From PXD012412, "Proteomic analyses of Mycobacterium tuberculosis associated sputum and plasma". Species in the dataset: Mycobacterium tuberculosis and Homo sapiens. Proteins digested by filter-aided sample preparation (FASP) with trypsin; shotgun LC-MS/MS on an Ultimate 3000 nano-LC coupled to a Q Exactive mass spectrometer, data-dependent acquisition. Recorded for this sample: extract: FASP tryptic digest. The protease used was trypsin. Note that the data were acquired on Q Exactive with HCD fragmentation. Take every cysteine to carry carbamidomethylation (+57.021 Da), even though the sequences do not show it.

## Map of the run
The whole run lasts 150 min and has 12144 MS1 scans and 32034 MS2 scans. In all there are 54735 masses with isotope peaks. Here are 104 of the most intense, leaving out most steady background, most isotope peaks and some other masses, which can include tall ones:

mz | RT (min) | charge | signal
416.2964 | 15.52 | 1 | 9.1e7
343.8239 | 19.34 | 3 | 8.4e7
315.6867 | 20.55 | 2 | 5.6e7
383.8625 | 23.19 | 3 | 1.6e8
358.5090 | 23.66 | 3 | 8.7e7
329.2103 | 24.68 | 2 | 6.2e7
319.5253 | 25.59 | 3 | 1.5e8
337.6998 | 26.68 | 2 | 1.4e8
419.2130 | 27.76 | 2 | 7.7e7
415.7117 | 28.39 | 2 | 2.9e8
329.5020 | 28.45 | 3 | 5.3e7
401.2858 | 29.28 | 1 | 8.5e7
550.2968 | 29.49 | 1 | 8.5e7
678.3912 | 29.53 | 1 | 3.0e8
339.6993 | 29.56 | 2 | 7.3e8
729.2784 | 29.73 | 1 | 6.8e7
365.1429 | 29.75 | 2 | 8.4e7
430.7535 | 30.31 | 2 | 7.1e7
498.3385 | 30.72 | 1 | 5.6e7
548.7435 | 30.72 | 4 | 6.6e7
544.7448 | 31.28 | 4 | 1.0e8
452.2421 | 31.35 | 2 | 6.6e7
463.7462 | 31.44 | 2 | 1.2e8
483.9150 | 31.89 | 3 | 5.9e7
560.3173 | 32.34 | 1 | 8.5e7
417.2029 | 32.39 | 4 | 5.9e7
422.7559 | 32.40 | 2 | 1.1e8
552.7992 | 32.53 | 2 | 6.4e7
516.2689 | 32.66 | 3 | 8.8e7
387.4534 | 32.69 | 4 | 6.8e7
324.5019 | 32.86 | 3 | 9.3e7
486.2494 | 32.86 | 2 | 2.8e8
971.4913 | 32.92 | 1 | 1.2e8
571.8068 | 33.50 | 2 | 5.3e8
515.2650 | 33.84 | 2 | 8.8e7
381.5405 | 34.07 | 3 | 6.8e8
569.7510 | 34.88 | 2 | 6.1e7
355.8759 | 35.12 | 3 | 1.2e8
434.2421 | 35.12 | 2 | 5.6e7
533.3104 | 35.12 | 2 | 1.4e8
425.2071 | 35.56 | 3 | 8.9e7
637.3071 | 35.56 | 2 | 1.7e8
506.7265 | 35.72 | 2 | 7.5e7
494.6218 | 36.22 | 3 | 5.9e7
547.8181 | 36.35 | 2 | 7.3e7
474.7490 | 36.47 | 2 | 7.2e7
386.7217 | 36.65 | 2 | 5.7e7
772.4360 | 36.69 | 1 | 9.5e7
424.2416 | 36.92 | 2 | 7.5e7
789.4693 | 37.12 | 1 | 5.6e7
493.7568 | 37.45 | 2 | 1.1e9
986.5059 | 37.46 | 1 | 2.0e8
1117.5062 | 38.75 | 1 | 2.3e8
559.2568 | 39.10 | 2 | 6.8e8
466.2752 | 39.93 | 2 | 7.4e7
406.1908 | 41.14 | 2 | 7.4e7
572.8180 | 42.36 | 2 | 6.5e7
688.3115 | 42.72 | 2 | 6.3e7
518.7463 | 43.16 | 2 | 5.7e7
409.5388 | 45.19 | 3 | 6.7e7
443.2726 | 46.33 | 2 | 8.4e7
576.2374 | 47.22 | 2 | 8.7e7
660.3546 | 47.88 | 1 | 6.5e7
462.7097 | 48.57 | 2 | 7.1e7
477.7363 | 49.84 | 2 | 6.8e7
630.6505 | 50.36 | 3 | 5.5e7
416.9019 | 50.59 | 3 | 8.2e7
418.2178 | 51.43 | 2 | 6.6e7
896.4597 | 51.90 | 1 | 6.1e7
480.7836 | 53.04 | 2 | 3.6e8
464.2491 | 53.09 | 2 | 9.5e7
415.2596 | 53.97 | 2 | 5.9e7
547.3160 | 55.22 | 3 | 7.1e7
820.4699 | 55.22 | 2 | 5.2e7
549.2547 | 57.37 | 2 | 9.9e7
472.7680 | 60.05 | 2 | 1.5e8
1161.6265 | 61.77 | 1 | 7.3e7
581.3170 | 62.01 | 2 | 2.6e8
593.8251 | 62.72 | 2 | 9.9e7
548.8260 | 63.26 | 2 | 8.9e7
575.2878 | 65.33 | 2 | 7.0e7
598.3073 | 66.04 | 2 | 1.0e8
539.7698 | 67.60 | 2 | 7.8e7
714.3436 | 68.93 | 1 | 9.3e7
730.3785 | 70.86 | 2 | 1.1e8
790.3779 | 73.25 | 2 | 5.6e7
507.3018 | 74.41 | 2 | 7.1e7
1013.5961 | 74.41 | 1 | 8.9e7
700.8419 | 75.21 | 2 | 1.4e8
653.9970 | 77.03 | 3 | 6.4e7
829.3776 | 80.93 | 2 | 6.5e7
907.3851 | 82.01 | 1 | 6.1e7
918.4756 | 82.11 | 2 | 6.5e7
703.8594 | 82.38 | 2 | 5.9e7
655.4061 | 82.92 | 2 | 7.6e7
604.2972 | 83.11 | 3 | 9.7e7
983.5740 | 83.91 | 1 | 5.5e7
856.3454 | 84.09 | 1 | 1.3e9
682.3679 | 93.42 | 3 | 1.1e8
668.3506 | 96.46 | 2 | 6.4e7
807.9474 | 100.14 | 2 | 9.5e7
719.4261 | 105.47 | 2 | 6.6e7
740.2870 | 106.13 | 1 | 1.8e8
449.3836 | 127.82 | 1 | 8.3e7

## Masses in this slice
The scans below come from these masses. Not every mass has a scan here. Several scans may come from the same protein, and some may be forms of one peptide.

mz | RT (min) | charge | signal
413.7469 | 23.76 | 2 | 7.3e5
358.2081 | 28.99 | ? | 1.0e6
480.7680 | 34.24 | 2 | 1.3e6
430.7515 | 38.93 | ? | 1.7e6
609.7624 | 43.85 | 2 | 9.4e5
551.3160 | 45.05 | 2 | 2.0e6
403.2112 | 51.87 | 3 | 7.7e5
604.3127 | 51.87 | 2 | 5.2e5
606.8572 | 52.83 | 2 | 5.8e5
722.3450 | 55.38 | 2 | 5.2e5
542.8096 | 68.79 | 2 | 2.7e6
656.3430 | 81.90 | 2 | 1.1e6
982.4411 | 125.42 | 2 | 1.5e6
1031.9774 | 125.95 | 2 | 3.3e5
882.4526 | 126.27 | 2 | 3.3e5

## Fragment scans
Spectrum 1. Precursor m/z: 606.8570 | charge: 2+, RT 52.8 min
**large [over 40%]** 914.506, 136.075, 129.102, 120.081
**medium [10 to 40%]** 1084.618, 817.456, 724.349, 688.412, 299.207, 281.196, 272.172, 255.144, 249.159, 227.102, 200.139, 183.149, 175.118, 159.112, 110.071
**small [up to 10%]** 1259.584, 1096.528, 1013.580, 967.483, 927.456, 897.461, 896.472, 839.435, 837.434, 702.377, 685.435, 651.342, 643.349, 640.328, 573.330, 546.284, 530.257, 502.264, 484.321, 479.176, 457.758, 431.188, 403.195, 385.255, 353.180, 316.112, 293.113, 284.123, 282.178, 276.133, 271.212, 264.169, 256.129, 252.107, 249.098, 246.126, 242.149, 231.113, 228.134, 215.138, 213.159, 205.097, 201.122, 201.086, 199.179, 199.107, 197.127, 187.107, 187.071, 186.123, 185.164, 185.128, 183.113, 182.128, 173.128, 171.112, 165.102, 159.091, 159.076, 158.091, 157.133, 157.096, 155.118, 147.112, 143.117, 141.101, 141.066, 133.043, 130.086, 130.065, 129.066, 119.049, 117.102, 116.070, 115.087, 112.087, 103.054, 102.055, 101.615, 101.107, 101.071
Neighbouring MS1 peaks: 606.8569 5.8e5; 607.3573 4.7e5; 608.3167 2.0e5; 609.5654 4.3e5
Suggested sequence: KAVPEGFVIPR
ID confidence: confident, 99%
Peak annotations: 101.107 a1, 102.055 Imm-E, 112.087 Imm-R-NH3, 120.081 Imm-F, 158.091 y1-NH3, 175.118 y1, 182.128 b2-H2O, 183.113 b2-NH3, 200.139 b2, 255.144 y2-NH3, 271.212 a3, 272.172 y2, 281.196 b3-H2O, 282.178 b3-NH3, 284.123 int PEG, 299.207 b3, 385.255 y3, 431.188 int PEGF, 457.758 y8 2+, 484.321 y4, 530.257 int PEGFV, 688.412 y6, 817.456 y7, 914.506 y8, 1013.580 y9, 1084.618 y10

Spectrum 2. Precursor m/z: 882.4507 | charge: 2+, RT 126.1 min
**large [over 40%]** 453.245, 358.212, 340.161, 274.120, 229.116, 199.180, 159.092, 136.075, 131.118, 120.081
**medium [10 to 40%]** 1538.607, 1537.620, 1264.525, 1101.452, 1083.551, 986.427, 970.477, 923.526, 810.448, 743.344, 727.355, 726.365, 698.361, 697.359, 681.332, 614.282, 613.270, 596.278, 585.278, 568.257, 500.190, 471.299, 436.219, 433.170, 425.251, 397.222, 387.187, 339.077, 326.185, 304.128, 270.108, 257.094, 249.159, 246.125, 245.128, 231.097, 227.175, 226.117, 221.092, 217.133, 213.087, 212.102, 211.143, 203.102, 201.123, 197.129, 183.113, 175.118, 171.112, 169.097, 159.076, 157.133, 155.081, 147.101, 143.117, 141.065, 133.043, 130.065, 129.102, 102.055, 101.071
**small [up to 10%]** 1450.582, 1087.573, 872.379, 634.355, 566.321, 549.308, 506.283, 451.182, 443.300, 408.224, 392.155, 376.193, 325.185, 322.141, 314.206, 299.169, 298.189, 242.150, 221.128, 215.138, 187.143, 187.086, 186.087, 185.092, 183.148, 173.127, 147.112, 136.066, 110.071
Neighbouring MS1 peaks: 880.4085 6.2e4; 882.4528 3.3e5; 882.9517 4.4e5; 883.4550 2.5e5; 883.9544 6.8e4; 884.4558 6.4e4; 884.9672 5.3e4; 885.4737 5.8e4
Suggested sequence: LCPGGQLPFLLYGTEV
ID confidence: likely, 80%
Peak annotations: 101.071 Imm-Q, 102.055 Imm-E, 120.081 Imm-F, 133.043 Imm-C(cam), 136.075 Imm-Y, 212.102 int PGG, 229.116 y2-H2O, 246.125 a2, 274.120 b2, 299.169 int GQL, 340.161 int PGGQ, 358.212 int LPF, 387.187 y4-H2O, 451.182 int YGTE, 453.245 int PGGQL, 568.257 y5, 585.278 a6, 613.270 b6, 634.355 int PFLLY, 681.332 y6, 698.361 a7, 726.365 b7, 970.477 b9, 1083.551 b10

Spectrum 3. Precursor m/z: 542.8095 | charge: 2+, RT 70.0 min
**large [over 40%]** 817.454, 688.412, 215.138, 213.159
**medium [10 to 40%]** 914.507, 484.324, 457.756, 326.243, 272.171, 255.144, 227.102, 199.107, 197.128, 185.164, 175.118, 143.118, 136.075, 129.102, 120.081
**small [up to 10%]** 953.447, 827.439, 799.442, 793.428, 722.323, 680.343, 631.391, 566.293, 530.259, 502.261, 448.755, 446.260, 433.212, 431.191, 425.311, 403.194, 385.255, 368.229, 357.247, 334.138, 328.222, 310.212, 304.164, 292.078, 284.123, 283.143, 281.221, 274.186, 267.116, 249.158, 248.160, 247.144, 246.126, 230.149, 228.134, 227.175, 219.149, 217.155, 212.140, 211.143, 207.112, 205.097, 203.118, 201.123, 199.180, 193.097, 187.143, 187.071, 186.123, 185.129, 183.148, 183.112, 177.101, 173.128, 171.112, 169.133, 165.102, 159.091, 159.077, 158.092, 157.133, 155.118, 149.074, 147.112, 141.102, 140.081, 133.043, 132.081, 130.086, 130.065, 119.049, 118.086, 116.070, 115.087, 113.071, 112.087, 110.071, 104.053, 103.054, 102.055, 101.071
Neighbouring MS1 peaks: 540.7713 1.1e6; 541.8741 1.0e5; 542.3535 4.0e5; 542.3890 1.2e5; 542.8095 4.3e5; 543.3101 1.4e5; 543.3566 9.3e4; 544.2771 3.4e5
Relative to scan 1, this peptide measures about 128.10 Da lighter. The peaks in common include that scan's y1, y2, y3, y4, y6, y7, y8 and y8 2+. Shifted by that mass: scan 1's b3 to 171.112 (b2 here).
Suggested sequence: AVPEGFVIPR
ID confidence: confident, 99%
Peak annotations: 102.055 Imm-E, 112.087 Imm-R-NH3, 120.081 Imm-F, 143.118 a2, 158.092 y1-NH3, 171.112 b2, 175.118 y1, 255.144 y2-NH3, 272.171 y2, 284.123 int PEG, 304.164 int GFV, 310.212 int VIP, 334.138 int EGF, 368.229 y3-NH3, 385.255 y3, 431.191 int PEGF, 448.755 y8-H2O 2+, 457.756 y8 2+, 484.324 y4, 530.259 int PEGFV, 631.391 y5, 688.412 y6, 799.442 y7-H2O, 817.454 y7, 914.507 y8

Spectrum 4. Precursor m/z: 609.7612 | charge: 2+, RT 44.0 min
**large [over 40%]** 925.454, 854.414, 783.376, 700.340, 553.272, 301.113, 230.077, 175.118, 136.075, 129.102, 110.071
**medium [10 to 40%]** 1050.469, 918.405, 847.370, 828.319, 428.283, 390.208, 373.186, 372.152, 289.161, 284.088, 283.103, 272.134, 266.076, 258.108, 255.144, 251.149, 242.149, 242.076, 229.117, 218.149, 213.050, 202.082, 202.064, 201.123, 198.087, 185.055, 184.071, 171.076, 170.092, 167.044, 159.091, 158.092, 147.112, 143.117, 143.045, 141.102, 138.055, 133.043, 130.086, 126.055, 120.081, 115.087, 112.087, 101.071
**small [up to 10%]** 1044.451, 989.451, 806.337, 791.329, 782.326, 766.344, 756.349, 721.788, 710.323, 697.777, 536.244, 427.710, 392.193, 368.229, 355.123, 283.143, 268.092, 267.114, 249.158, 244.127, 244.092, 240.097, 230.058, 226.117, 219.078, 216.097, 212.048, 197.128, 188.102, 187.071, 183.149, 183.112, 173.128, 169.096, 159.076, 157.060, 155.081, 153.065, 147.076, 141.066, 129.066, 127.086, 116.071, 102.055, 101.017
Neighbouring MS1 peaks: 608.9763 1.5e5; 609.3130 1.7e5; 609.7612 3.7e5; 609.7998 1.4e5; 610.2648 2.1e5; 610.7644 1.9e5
Suggested sequence: NDAAM[+15.9949]FYTNR
ID confidence: confident, 99%
Peak annotations: 112.087 Imm-R-NH3, 120.081 Imm-F, 136.075 Imm-Y, 158.092 y1-NH3, 175.118 y1, 202.082 a2, 213.050 b2-NH3, 230.077 b2, 258.108 int DAA, 272.134 y2-NH3, 283.103 b3-H2O, 284.088 b3-NH3, 289.161 y2, 301.113 b3, 355.123 b4-NH3, 372.152 b4, 373.186 y3-NH3, 390.208 y3, 536.244 y4-NH3, 553.272 y4, 700.340 y5, 783.376 y6-CH4SO, 847.370 y6, 854.414 y7-CH4SO, 918.405 y7, 925.454 y8-CH4SO, 989.451 y8

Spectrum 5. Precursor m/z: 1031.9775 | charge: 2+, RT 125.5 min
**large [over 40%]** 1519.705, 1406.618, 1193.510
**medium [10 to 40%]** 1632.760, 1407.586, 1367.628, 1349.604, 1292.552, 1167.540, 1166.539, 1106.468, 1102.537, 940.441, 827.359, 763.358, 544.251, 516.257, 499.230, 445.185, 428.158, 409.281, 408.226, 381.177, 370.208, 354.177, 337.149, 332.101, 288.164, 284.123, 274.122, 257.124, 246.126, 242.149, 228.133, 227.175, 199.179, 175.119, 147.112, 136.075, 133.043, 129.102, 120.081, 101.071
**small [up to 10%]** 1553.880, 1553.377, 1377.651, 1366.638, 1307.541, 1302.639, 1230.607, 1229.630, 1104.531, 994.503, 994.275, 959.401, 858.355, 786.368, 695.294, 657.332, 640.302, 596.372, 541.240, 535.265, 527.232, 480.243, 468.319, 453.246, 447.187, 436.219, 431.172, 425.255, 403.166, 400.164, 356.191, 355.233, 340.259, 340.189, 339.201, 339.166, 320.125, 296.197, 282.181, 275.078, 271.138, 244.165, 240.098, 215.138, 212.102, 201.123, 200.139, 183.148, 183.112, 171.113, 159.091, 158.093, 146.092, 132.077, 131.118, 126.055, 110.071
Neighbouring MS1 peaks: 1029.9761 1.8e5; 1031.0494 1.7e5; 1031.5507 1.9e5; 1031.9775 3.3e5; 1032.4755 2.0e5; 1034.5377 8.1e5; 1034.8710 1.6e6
Suggested sequence: VGNCLIGGVSFTYCCTRV
ID confidence: confident, 99%
Peak annotations: 120.081 Imm-F, 129.102 a2, 133.043 Imm-C(cam), 136.075 Imm-Y, 228.133 int IGG, 271.138 b3, 332.101 int GNC, 431.172 b4, 445.185 int GNCL, 516.257 a5, 527.232 b5-NH3, 535.265 y4, 544.251 b5, 640.302 b6-NH3, 657.332 b6, 695.294 y5, 858.355 y6, 940.441 b10-NH3, 959.401 y7, 1104.531 b11, 1106.468 y8, 1193.510 y9, 1292.552 y10, 1349.604 y11, 1406.618 y12, 1519.705 y13, 1632.760 y14

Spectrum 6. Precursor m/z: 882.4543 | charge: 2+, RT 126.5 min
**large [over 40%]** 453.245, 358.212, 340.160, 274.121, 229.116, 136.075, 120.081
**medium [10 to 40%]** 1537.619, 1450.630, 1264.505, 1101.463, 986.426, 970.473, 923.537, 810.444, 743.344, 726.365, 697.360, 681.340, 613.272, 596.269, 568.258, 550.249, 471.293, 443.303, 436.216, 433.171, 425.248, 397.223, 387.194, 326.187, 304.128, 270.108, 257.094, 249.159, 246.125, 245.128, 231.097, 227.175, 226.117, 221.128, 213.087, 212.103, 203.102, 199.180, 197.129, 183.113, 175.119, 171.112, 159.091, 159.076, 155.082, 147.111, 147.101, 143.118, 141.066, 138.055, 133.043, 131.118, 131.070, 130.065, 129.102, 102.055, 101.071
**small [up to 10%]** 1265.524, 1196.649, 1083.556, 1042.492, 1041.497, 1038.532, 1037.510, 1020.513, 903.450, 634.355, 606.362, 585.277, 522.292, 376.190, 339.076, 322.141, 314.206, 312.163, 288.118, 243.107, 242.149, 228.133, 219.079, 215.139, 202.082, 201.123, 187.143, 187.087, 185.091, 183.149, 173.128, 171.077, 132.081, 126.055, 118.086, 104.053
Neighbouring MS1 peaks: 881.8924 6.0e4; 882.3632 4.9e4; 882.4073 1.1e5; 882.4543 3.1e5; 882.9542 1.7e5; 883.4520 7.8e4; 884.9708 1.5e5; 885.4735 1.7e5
Suggested sequence: LCPGGQLPFLLYGTEV
ID confidence: probable, 85%
Peak annotations: 101.071 Imm-Q, 102.055 Imm-E, 118.086 y1, 120.081 Imm-F, 133.043 Imm-C(cam), 136.075 Imm-Y, 212.103 int PGG, 229.116 y2-H2O, 243.107 int GGQ, 246.125 a2, 270.108 int GTE-H2O, 274.121 b2, 288.118 int GTE, 340.160 int PGGQ, 358.212 int LPF, 453.245 int PGGQL, 471.293 int LPFL, 550.249 y5-H2O, 568.258 y5, 585.277 a6, 613.272 b6, 634.355 int PFLLY, 681.340 y6, 726.365 b7, 970.473 b9, 1038.532 y9, 1083.556 b10, 1196.649 b11

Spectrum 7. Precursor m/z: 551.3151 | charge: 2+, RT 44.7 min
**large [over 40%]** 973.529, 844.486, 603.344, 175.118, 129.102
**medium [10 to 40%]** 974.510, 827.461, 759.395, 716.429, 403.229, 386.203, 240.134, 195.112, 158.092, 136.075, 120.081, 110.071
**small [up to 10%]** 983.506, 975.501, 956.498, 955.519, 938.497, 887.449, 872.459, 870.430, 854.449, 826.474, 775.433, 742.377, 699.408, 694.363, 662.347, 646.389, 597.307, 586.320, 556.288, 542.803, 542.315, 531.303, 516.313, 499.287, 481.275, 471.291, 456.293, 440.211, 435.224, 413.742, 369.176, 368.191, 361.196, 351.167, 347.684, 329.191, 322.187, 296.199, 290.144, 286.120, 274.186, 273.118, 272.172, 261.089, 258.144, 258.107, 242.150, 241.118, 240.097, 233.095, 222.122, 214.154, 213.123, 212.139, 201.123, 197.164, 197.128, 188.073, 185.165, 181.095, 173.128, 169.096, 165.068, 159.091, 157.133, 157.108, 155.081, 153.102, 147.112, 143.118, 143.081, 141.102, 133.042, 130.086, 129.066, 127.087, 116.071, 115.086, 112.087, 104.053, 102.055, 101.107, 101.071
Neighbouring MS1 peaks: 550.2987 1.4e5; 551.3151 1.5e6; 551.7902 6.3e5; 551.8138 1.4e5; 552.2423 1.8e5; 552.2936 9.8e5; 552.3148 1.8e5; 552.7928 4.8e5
Suggested sequence: KEQLSLLDR
ID confidence: confident, 99%
Peak annotations: 101.071 Imm-Q, 101.107 a1, 102.055 Imm-E, 112.087 Imm-R-NH3, 157.108 y1-H2O, 158.092 y1-NH3, 173.128 int LS-CO, 175.118 y1, 201.123 int LS, 214.154 int QL-CO, 240.097 int EQ-H2O, 240.134 b2-H2O, 241.118 b2-NH3, 242.150 int QL, 258.107 int EQ, 258.144 b2, 273.118 y2-NH3, 290.144 y2, 368.191 b3-H2O, 369.176 b3-NH3, 386.203 b3, 403.229 y3, 413.742 y7-H2O 2+, 471.291 a4, 481.275 b4-H2O, 499.287 b4, 516.313 y4, 542.315 precursor-H2O 2+, 542.803 precursor-NH3 2+, 586.320 b5, 603.344 y5, 699.408 b6, 716.429 y6, 826.474 y7-H2O, 827.461 y7-NH3, 844.486 y7, 955.519 y8-H2O, 956.498 y8-NH3, 973.529 y8

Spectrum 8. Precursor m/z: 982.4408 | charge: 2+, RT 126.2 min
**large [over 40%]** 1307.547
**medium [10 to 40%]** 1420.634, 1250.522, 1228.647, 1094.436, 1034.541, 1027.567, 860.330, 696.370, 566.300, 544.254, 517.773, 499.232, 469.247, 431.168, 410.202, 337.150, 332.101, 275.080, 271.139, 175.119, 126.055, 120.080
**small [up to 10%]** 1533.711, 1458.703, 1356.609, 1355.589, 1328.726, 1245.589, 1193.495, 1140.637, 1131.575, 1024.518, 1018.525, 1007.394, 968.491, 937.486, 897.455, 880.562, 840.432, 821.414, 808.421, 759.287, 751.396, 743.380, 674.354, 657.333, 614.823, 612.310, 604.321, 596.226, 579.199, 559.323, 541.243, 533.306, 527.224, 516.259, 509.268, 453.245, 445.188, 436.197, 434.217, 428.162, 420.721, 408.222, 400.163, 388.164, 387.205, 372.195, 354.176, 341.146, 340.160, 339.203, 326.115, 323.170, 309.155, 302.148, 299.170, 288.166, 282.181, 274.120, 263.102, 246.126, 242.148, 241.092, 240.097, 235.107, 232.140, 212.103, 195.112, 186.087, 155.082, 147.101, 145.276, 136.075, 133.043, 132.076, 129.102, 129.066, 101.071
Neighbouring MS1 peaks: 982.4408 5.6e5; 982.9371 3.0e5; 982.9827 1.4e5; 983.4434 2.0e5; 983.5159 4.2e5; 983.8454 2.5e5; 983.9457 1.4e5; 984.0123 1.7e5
Compared with scan 5, the neutral mass is about 99.07 Da lighter. Shared peaks include that scan's b3, b4, b5 and b6. Moved by the same mass: scan 5's y4 to 436.197 (y3 here), y5 to 596.226 (y4 here), y6 to 759.287 (y5 here), y7 to 860.330 (y6 here), y8 to 1007.394 (y7 here).
Suggested sequence: VGNCLIGGVSFTYCCTR
ID confidence: confident, 99%
Peak annotations: 120.080 Imm-F, 129.102 a2, 133.043 Imm-C(cam), 136.075 Imm-Y, 175.119 y1, 271.139 b3, 332.101 int GNC, 387.205 int CLI, 388.164 int NCL, 431.168 b4, 436.197 y3, 445.188 int GNCL, 516.259 a5, 527.224 b5-NH3, 544.254 b5, 579.199 y4-NH3, 596.226 y4, 657.333 b6, 759.287 y5, 860.330 y6, 1007.394 y7, 1094.436 y8, 1193.495 y9, 1250.522 y10, 1307.547 y11, 1420.634 y12, 1533.711 y13

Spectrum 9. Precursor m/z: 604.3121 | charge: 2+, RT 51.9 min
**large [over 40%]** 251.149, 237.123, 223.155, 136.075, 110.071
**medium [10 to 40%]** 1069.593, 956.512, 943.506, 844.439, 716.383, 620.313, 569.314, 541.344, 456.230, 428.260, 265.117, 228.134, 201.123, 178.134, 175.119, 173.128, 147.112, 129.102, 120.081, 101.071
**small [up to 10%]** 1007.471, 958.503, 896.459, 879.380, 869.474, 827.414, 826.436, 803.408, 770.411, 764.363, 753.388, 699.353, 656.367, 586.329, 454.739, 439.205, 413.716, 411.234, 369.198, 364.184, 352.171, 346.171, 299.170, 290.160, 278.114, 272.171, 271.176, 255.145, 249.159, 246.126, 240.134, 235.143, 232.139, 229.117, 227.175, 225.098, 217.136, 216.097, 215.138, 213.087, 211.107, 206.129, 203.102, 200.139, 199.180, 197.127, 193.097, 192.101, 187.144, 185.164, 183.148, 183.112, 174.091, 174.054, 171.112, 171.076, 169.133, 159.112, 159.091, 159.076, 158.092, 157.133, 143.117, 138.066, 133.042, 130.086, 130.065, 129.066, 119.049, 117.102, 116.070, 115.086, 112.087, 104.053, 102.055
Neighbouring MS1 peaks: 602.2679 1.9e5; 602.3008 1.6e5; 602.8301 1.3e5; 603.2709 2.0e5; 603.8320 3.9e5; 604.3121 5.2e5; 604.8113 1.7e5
Suggested sequence: TYVQFLSHGR
ID confidence: confident, 99%
Peak annotations: 101.071 Imm-Q, 110.071 Imm-H, 112.087 Imm-R-NH3, 120.081 Imm-F, 136.075 Imm-Y, 158.092 y1-NH3, 173.128 int LS-CO, 175.119 y1, 183.112 int LS-H2O, 200.139 int VQ-CO, 201.123 int LS, 225.098 int SH, 228.134 int VQ, 232.139 y2, 237.123 a2, 265.117 b2, 346.171 b3-H2O, 352.171 y3-NH3, 364.184 b3, 369.198 y3, 413.716 y7-H2O 2+, 439.205 y4-NH3, 456.230 y4, 569.314 y5, 699.353 y6-NH3, 716.383 y6, 826.436 y7-H2O, 827.414 y7-NH3, 844.439 y7, 943.506 y8

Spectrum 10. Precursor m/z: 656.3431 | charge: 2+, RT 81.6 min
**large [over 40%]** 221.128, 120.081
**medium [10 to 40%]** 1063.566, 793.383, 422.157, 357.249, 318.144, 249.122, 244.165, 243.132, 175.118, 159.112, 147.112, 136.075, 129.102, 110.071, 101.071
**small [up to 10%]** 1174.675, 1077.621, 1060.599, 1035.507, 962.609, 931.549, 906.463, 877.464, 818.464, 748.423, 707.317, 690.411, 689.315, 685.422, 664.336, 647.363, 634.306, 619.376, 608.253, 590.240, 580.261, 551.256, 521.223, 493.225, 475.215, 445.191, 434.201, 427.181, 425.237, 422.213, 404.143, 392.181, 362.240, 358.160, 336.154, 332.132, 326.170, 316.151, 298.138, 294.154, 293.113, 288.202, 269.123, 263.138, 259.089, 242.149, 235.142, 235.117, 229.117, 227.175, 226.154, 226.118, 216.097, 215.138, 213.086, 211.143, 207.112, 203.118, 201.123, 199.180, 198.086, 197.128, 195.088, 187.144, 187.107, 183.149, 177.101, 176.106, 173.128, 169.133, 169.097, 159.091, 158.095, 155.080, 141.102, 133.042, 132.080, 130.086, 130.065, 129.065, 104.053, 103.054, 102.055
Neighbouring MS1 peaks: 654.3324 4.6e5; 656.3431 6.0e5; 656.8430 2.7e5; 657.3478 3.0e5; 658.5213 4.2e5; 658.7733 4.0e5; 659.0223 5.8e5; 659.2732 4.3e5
Suggested sequence: TFSVEEYVLPK
ID confidence: confident, 99%
Peak annotations: 102.055 Imm-E, 120.081 Imm-F, 129.102 y1-H2O, 130.086 y1-NH3, 136.075 Imm-Y, 147.112 y1, 159.112 int SV-CO, 169.097 int SV-H2O, 183.149 int LP-CO, 187.107 int SV, 201.123 int VE-CO, 211.143 int LP, 221.128 a2, 226.154 y2-H2O, 229.117 int VE, 235.142 int YV-CO, 244.165 y2, 249.122 b2, 263.138 int YV, 293.113 int EY, 298.138 int SVE-H2O, 316.151 int SVE, 318.144 b3-H2O, 336.154 b3, 357.249 y3, 358.160 int VEE, 392.181 int EYV, 404.143 int EEY-H2O, 422.157 int EEY, 445.191 int SVEE, 521.223 int VEEY, 619.376 y5, 748.423 y6, 877.464 y7, 1063.566 y9

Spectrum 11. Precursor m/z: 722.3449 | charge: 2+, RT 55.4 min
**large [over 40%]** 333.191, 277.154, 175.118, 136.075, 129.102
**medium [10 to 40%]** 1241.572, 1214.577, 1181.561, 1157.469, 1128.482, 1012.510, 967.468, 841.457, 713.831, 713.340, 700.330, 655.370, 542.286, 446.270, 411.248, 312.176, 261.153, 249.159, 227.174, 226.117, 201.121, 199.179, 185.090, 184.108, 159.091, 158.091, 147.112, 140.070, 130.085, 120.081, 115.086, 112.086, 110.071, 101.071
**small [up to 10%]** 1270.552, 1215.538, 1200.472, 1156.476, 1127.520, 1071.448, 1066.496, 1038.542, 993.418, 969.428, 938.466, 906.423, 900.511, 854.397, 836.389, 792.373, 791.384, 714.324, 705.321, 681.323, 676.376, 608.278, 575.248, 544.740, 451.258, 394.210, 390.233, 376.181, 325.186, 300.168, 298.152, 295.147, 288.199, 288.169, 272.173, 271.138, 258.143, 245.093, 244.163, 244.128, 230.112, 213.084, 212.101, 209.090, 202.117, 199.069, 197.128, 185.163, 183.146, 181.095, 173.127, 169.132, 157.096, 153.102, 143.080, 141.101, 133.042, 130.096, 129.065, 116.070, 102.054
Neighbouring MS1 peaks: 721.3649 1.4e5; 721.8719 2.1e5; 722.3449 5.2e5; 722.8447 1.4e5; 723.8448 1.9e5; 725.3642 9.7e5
Suggested sequence: QTSDGNWLMVHR
ID confidence: confident, 99%
Peak annotations: 101.071 a1, 110.071 Imm-H, 112.086 Imm-R-NH3, 158.091 y1-NH3, 159.091 Imm-W, 175.118 y1, 202.117 a2, 212.101 b2-H2O, 213.084 b2-NH3, 230.112 b2, 295.147 y2-NH3, 312.176 y2, 411.248 y3, 542.286 y4, 655.370 y5, 713.340 precursor-H2O 2+, 713.831 precursor-NH3 2+, 841.457 y6, 938.466 y7-NH3, 1012.510 y8, 1127.520 y9, 1214.577 y10

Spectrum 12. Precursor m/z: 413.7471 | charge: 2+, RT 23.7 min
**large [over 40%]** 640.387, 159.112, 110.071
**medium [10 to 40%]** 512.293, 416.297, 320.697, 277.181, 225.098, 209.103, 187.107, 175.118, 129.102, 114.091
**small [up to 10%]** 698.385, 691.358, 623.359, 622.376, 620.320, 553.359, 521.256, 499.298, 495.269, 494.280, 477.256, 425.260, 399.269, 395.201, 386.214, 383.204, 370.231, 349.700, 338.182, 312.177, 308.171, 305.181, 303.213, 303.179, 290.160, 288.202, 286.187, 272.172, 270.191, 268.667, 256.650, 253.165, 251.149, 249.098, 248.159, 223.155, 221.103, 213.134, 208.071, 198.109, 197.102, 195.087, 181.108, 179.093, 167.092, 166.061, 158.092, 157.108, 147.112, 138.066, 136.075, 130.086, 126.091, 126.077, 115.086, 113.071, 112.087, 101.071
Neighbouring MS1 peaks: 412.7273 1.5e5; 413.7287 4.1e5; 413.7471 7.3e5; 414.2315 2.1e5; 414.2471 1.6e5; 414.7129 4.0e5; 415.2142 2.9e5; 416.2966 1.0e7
Suggested sequence: SVSHLRK
ID confidence: confident, 99%
Peak annotations: 110.071 Imm-H, 112.087 Imm-R-NH3, 129.102 y1-H2O, 130.086 y1-NH3, 147.112 y1, 159.112 a2, 187.107 b2, 197.102 int SH-CO, 223.155 int HL-CO, 225.098 int SH, 251.149 int HL, 268.667 y4-NH3 2+, 270.191 int LR, 277.181 y4 2+, 286.187 y2-NH3, 303.213 y2, 320.697 y5 2+, 338.182 int SHL, 370.231 y6 2+, 399.269 y3-NH3, 416.297 y3, 494.280 int SHLR, 553.359 y4, 622.376 y5-H2O, 623.359 y5-NH3, 640.387 y5

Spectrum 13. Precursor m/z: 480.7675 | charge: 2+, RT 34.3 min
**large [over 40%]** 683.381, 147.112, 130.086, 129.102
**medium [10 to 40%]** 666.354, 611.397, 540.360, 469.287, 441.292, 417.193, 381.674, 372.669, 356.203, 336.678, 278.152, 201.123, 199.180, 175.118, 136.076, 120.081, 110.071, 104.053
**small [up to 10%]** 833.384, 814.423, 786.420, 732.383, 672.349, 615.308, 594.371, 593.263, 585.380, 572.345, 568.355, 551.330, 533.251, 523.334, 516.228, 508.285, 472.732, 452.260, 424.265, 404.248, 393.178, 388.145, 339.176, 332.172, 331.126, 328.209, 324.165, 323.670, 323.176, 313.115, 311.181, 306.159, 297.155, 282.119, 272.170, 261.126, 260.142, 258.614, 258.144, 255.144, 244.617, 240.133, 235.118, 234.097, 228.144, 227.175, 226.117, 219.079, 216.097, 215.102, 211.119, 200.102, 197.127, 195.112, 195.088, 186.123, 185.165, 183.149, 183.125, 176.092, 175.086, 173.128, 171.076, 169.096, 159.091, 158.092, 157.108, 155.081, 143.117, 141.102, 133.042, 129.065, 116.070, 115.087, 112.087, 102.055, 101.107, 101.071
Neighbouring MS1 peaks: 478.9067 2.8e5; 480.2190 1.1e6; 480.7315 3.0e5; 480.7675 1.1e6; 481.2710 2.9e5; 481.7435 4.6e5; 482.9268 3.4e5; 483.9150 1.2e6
Suggested sequence: RAQLVDMK
ID confidence: confident, 99%
Peak annotations: 101.071 Imm-Q, 101.107 Imm-K, 104.053 Imm-M, 112.087 Imm-R-NH3, 129.102 y1-H2O, 130.086 y1-NH3, 147.112 y1, 211.119 b2-NH3, 228.144 b2, 260.142 y2-H2O, 261.126 y2-NH3, 278.152 y2, 328.209 a3, 339.176 b3-NH3, 356.203 b3, 393.178 y3, 441.292 a4, 452.260 b4-NH3, 469.287 b4, 540.360 a5, 551.330 b5-NH3, 568.355 b5, 666.354 b6-NH3, 683.381 b6, 786.420 y7-H2O, 814.423 b7

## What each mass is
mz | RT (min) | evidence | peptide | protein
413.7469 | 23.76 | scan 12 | SVSHLRK | ANXA5
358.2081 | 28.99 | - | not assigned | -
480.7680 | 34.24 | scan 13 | RAQLVDMK | FGA
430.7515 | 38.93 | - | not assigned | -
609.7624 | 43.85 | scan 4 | NDAAM[+15.9949]FYTNR | CAP1
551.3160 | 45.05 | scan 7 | KEQLSLLDR | SERPINA3
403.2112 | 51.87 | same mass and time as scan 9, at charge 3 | TYVQFLSHGR | MYADM
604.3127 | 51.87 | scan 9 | TYVQFLSHGR | MYADM
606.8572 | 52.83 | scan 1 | KAVPEGFVIPR | NAMPT
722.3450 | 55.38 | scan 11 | QTSDGNWLMVHR | CPNE3
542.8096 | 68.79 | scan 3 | AVPEGFVIPR | NAMPT
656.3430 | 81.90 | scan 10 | TFSVEEYVLPK | A2ML1
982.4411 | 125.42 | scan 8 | VGNCLIGGVSFTYCCTR | DEFA4
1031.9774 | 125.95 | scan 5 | VGNCLIGGVSFTYCCTRV | DEFA4
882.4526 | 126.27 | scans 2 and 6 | LCPGGQLPFLLYGTEV | CLIC1

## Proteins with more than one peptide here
- Scans 1 and 3: 2 peptides of Nicotinamide phosphoribosyltransferase (NAMPT, P43490). These scans cover residues 117-127 of its 491 residues.
- Scans 5 and 8: 2 peptides of Defensin alpha 4 (DEFA4, P12838). These scans cover residues 79-96 of its 97 residues.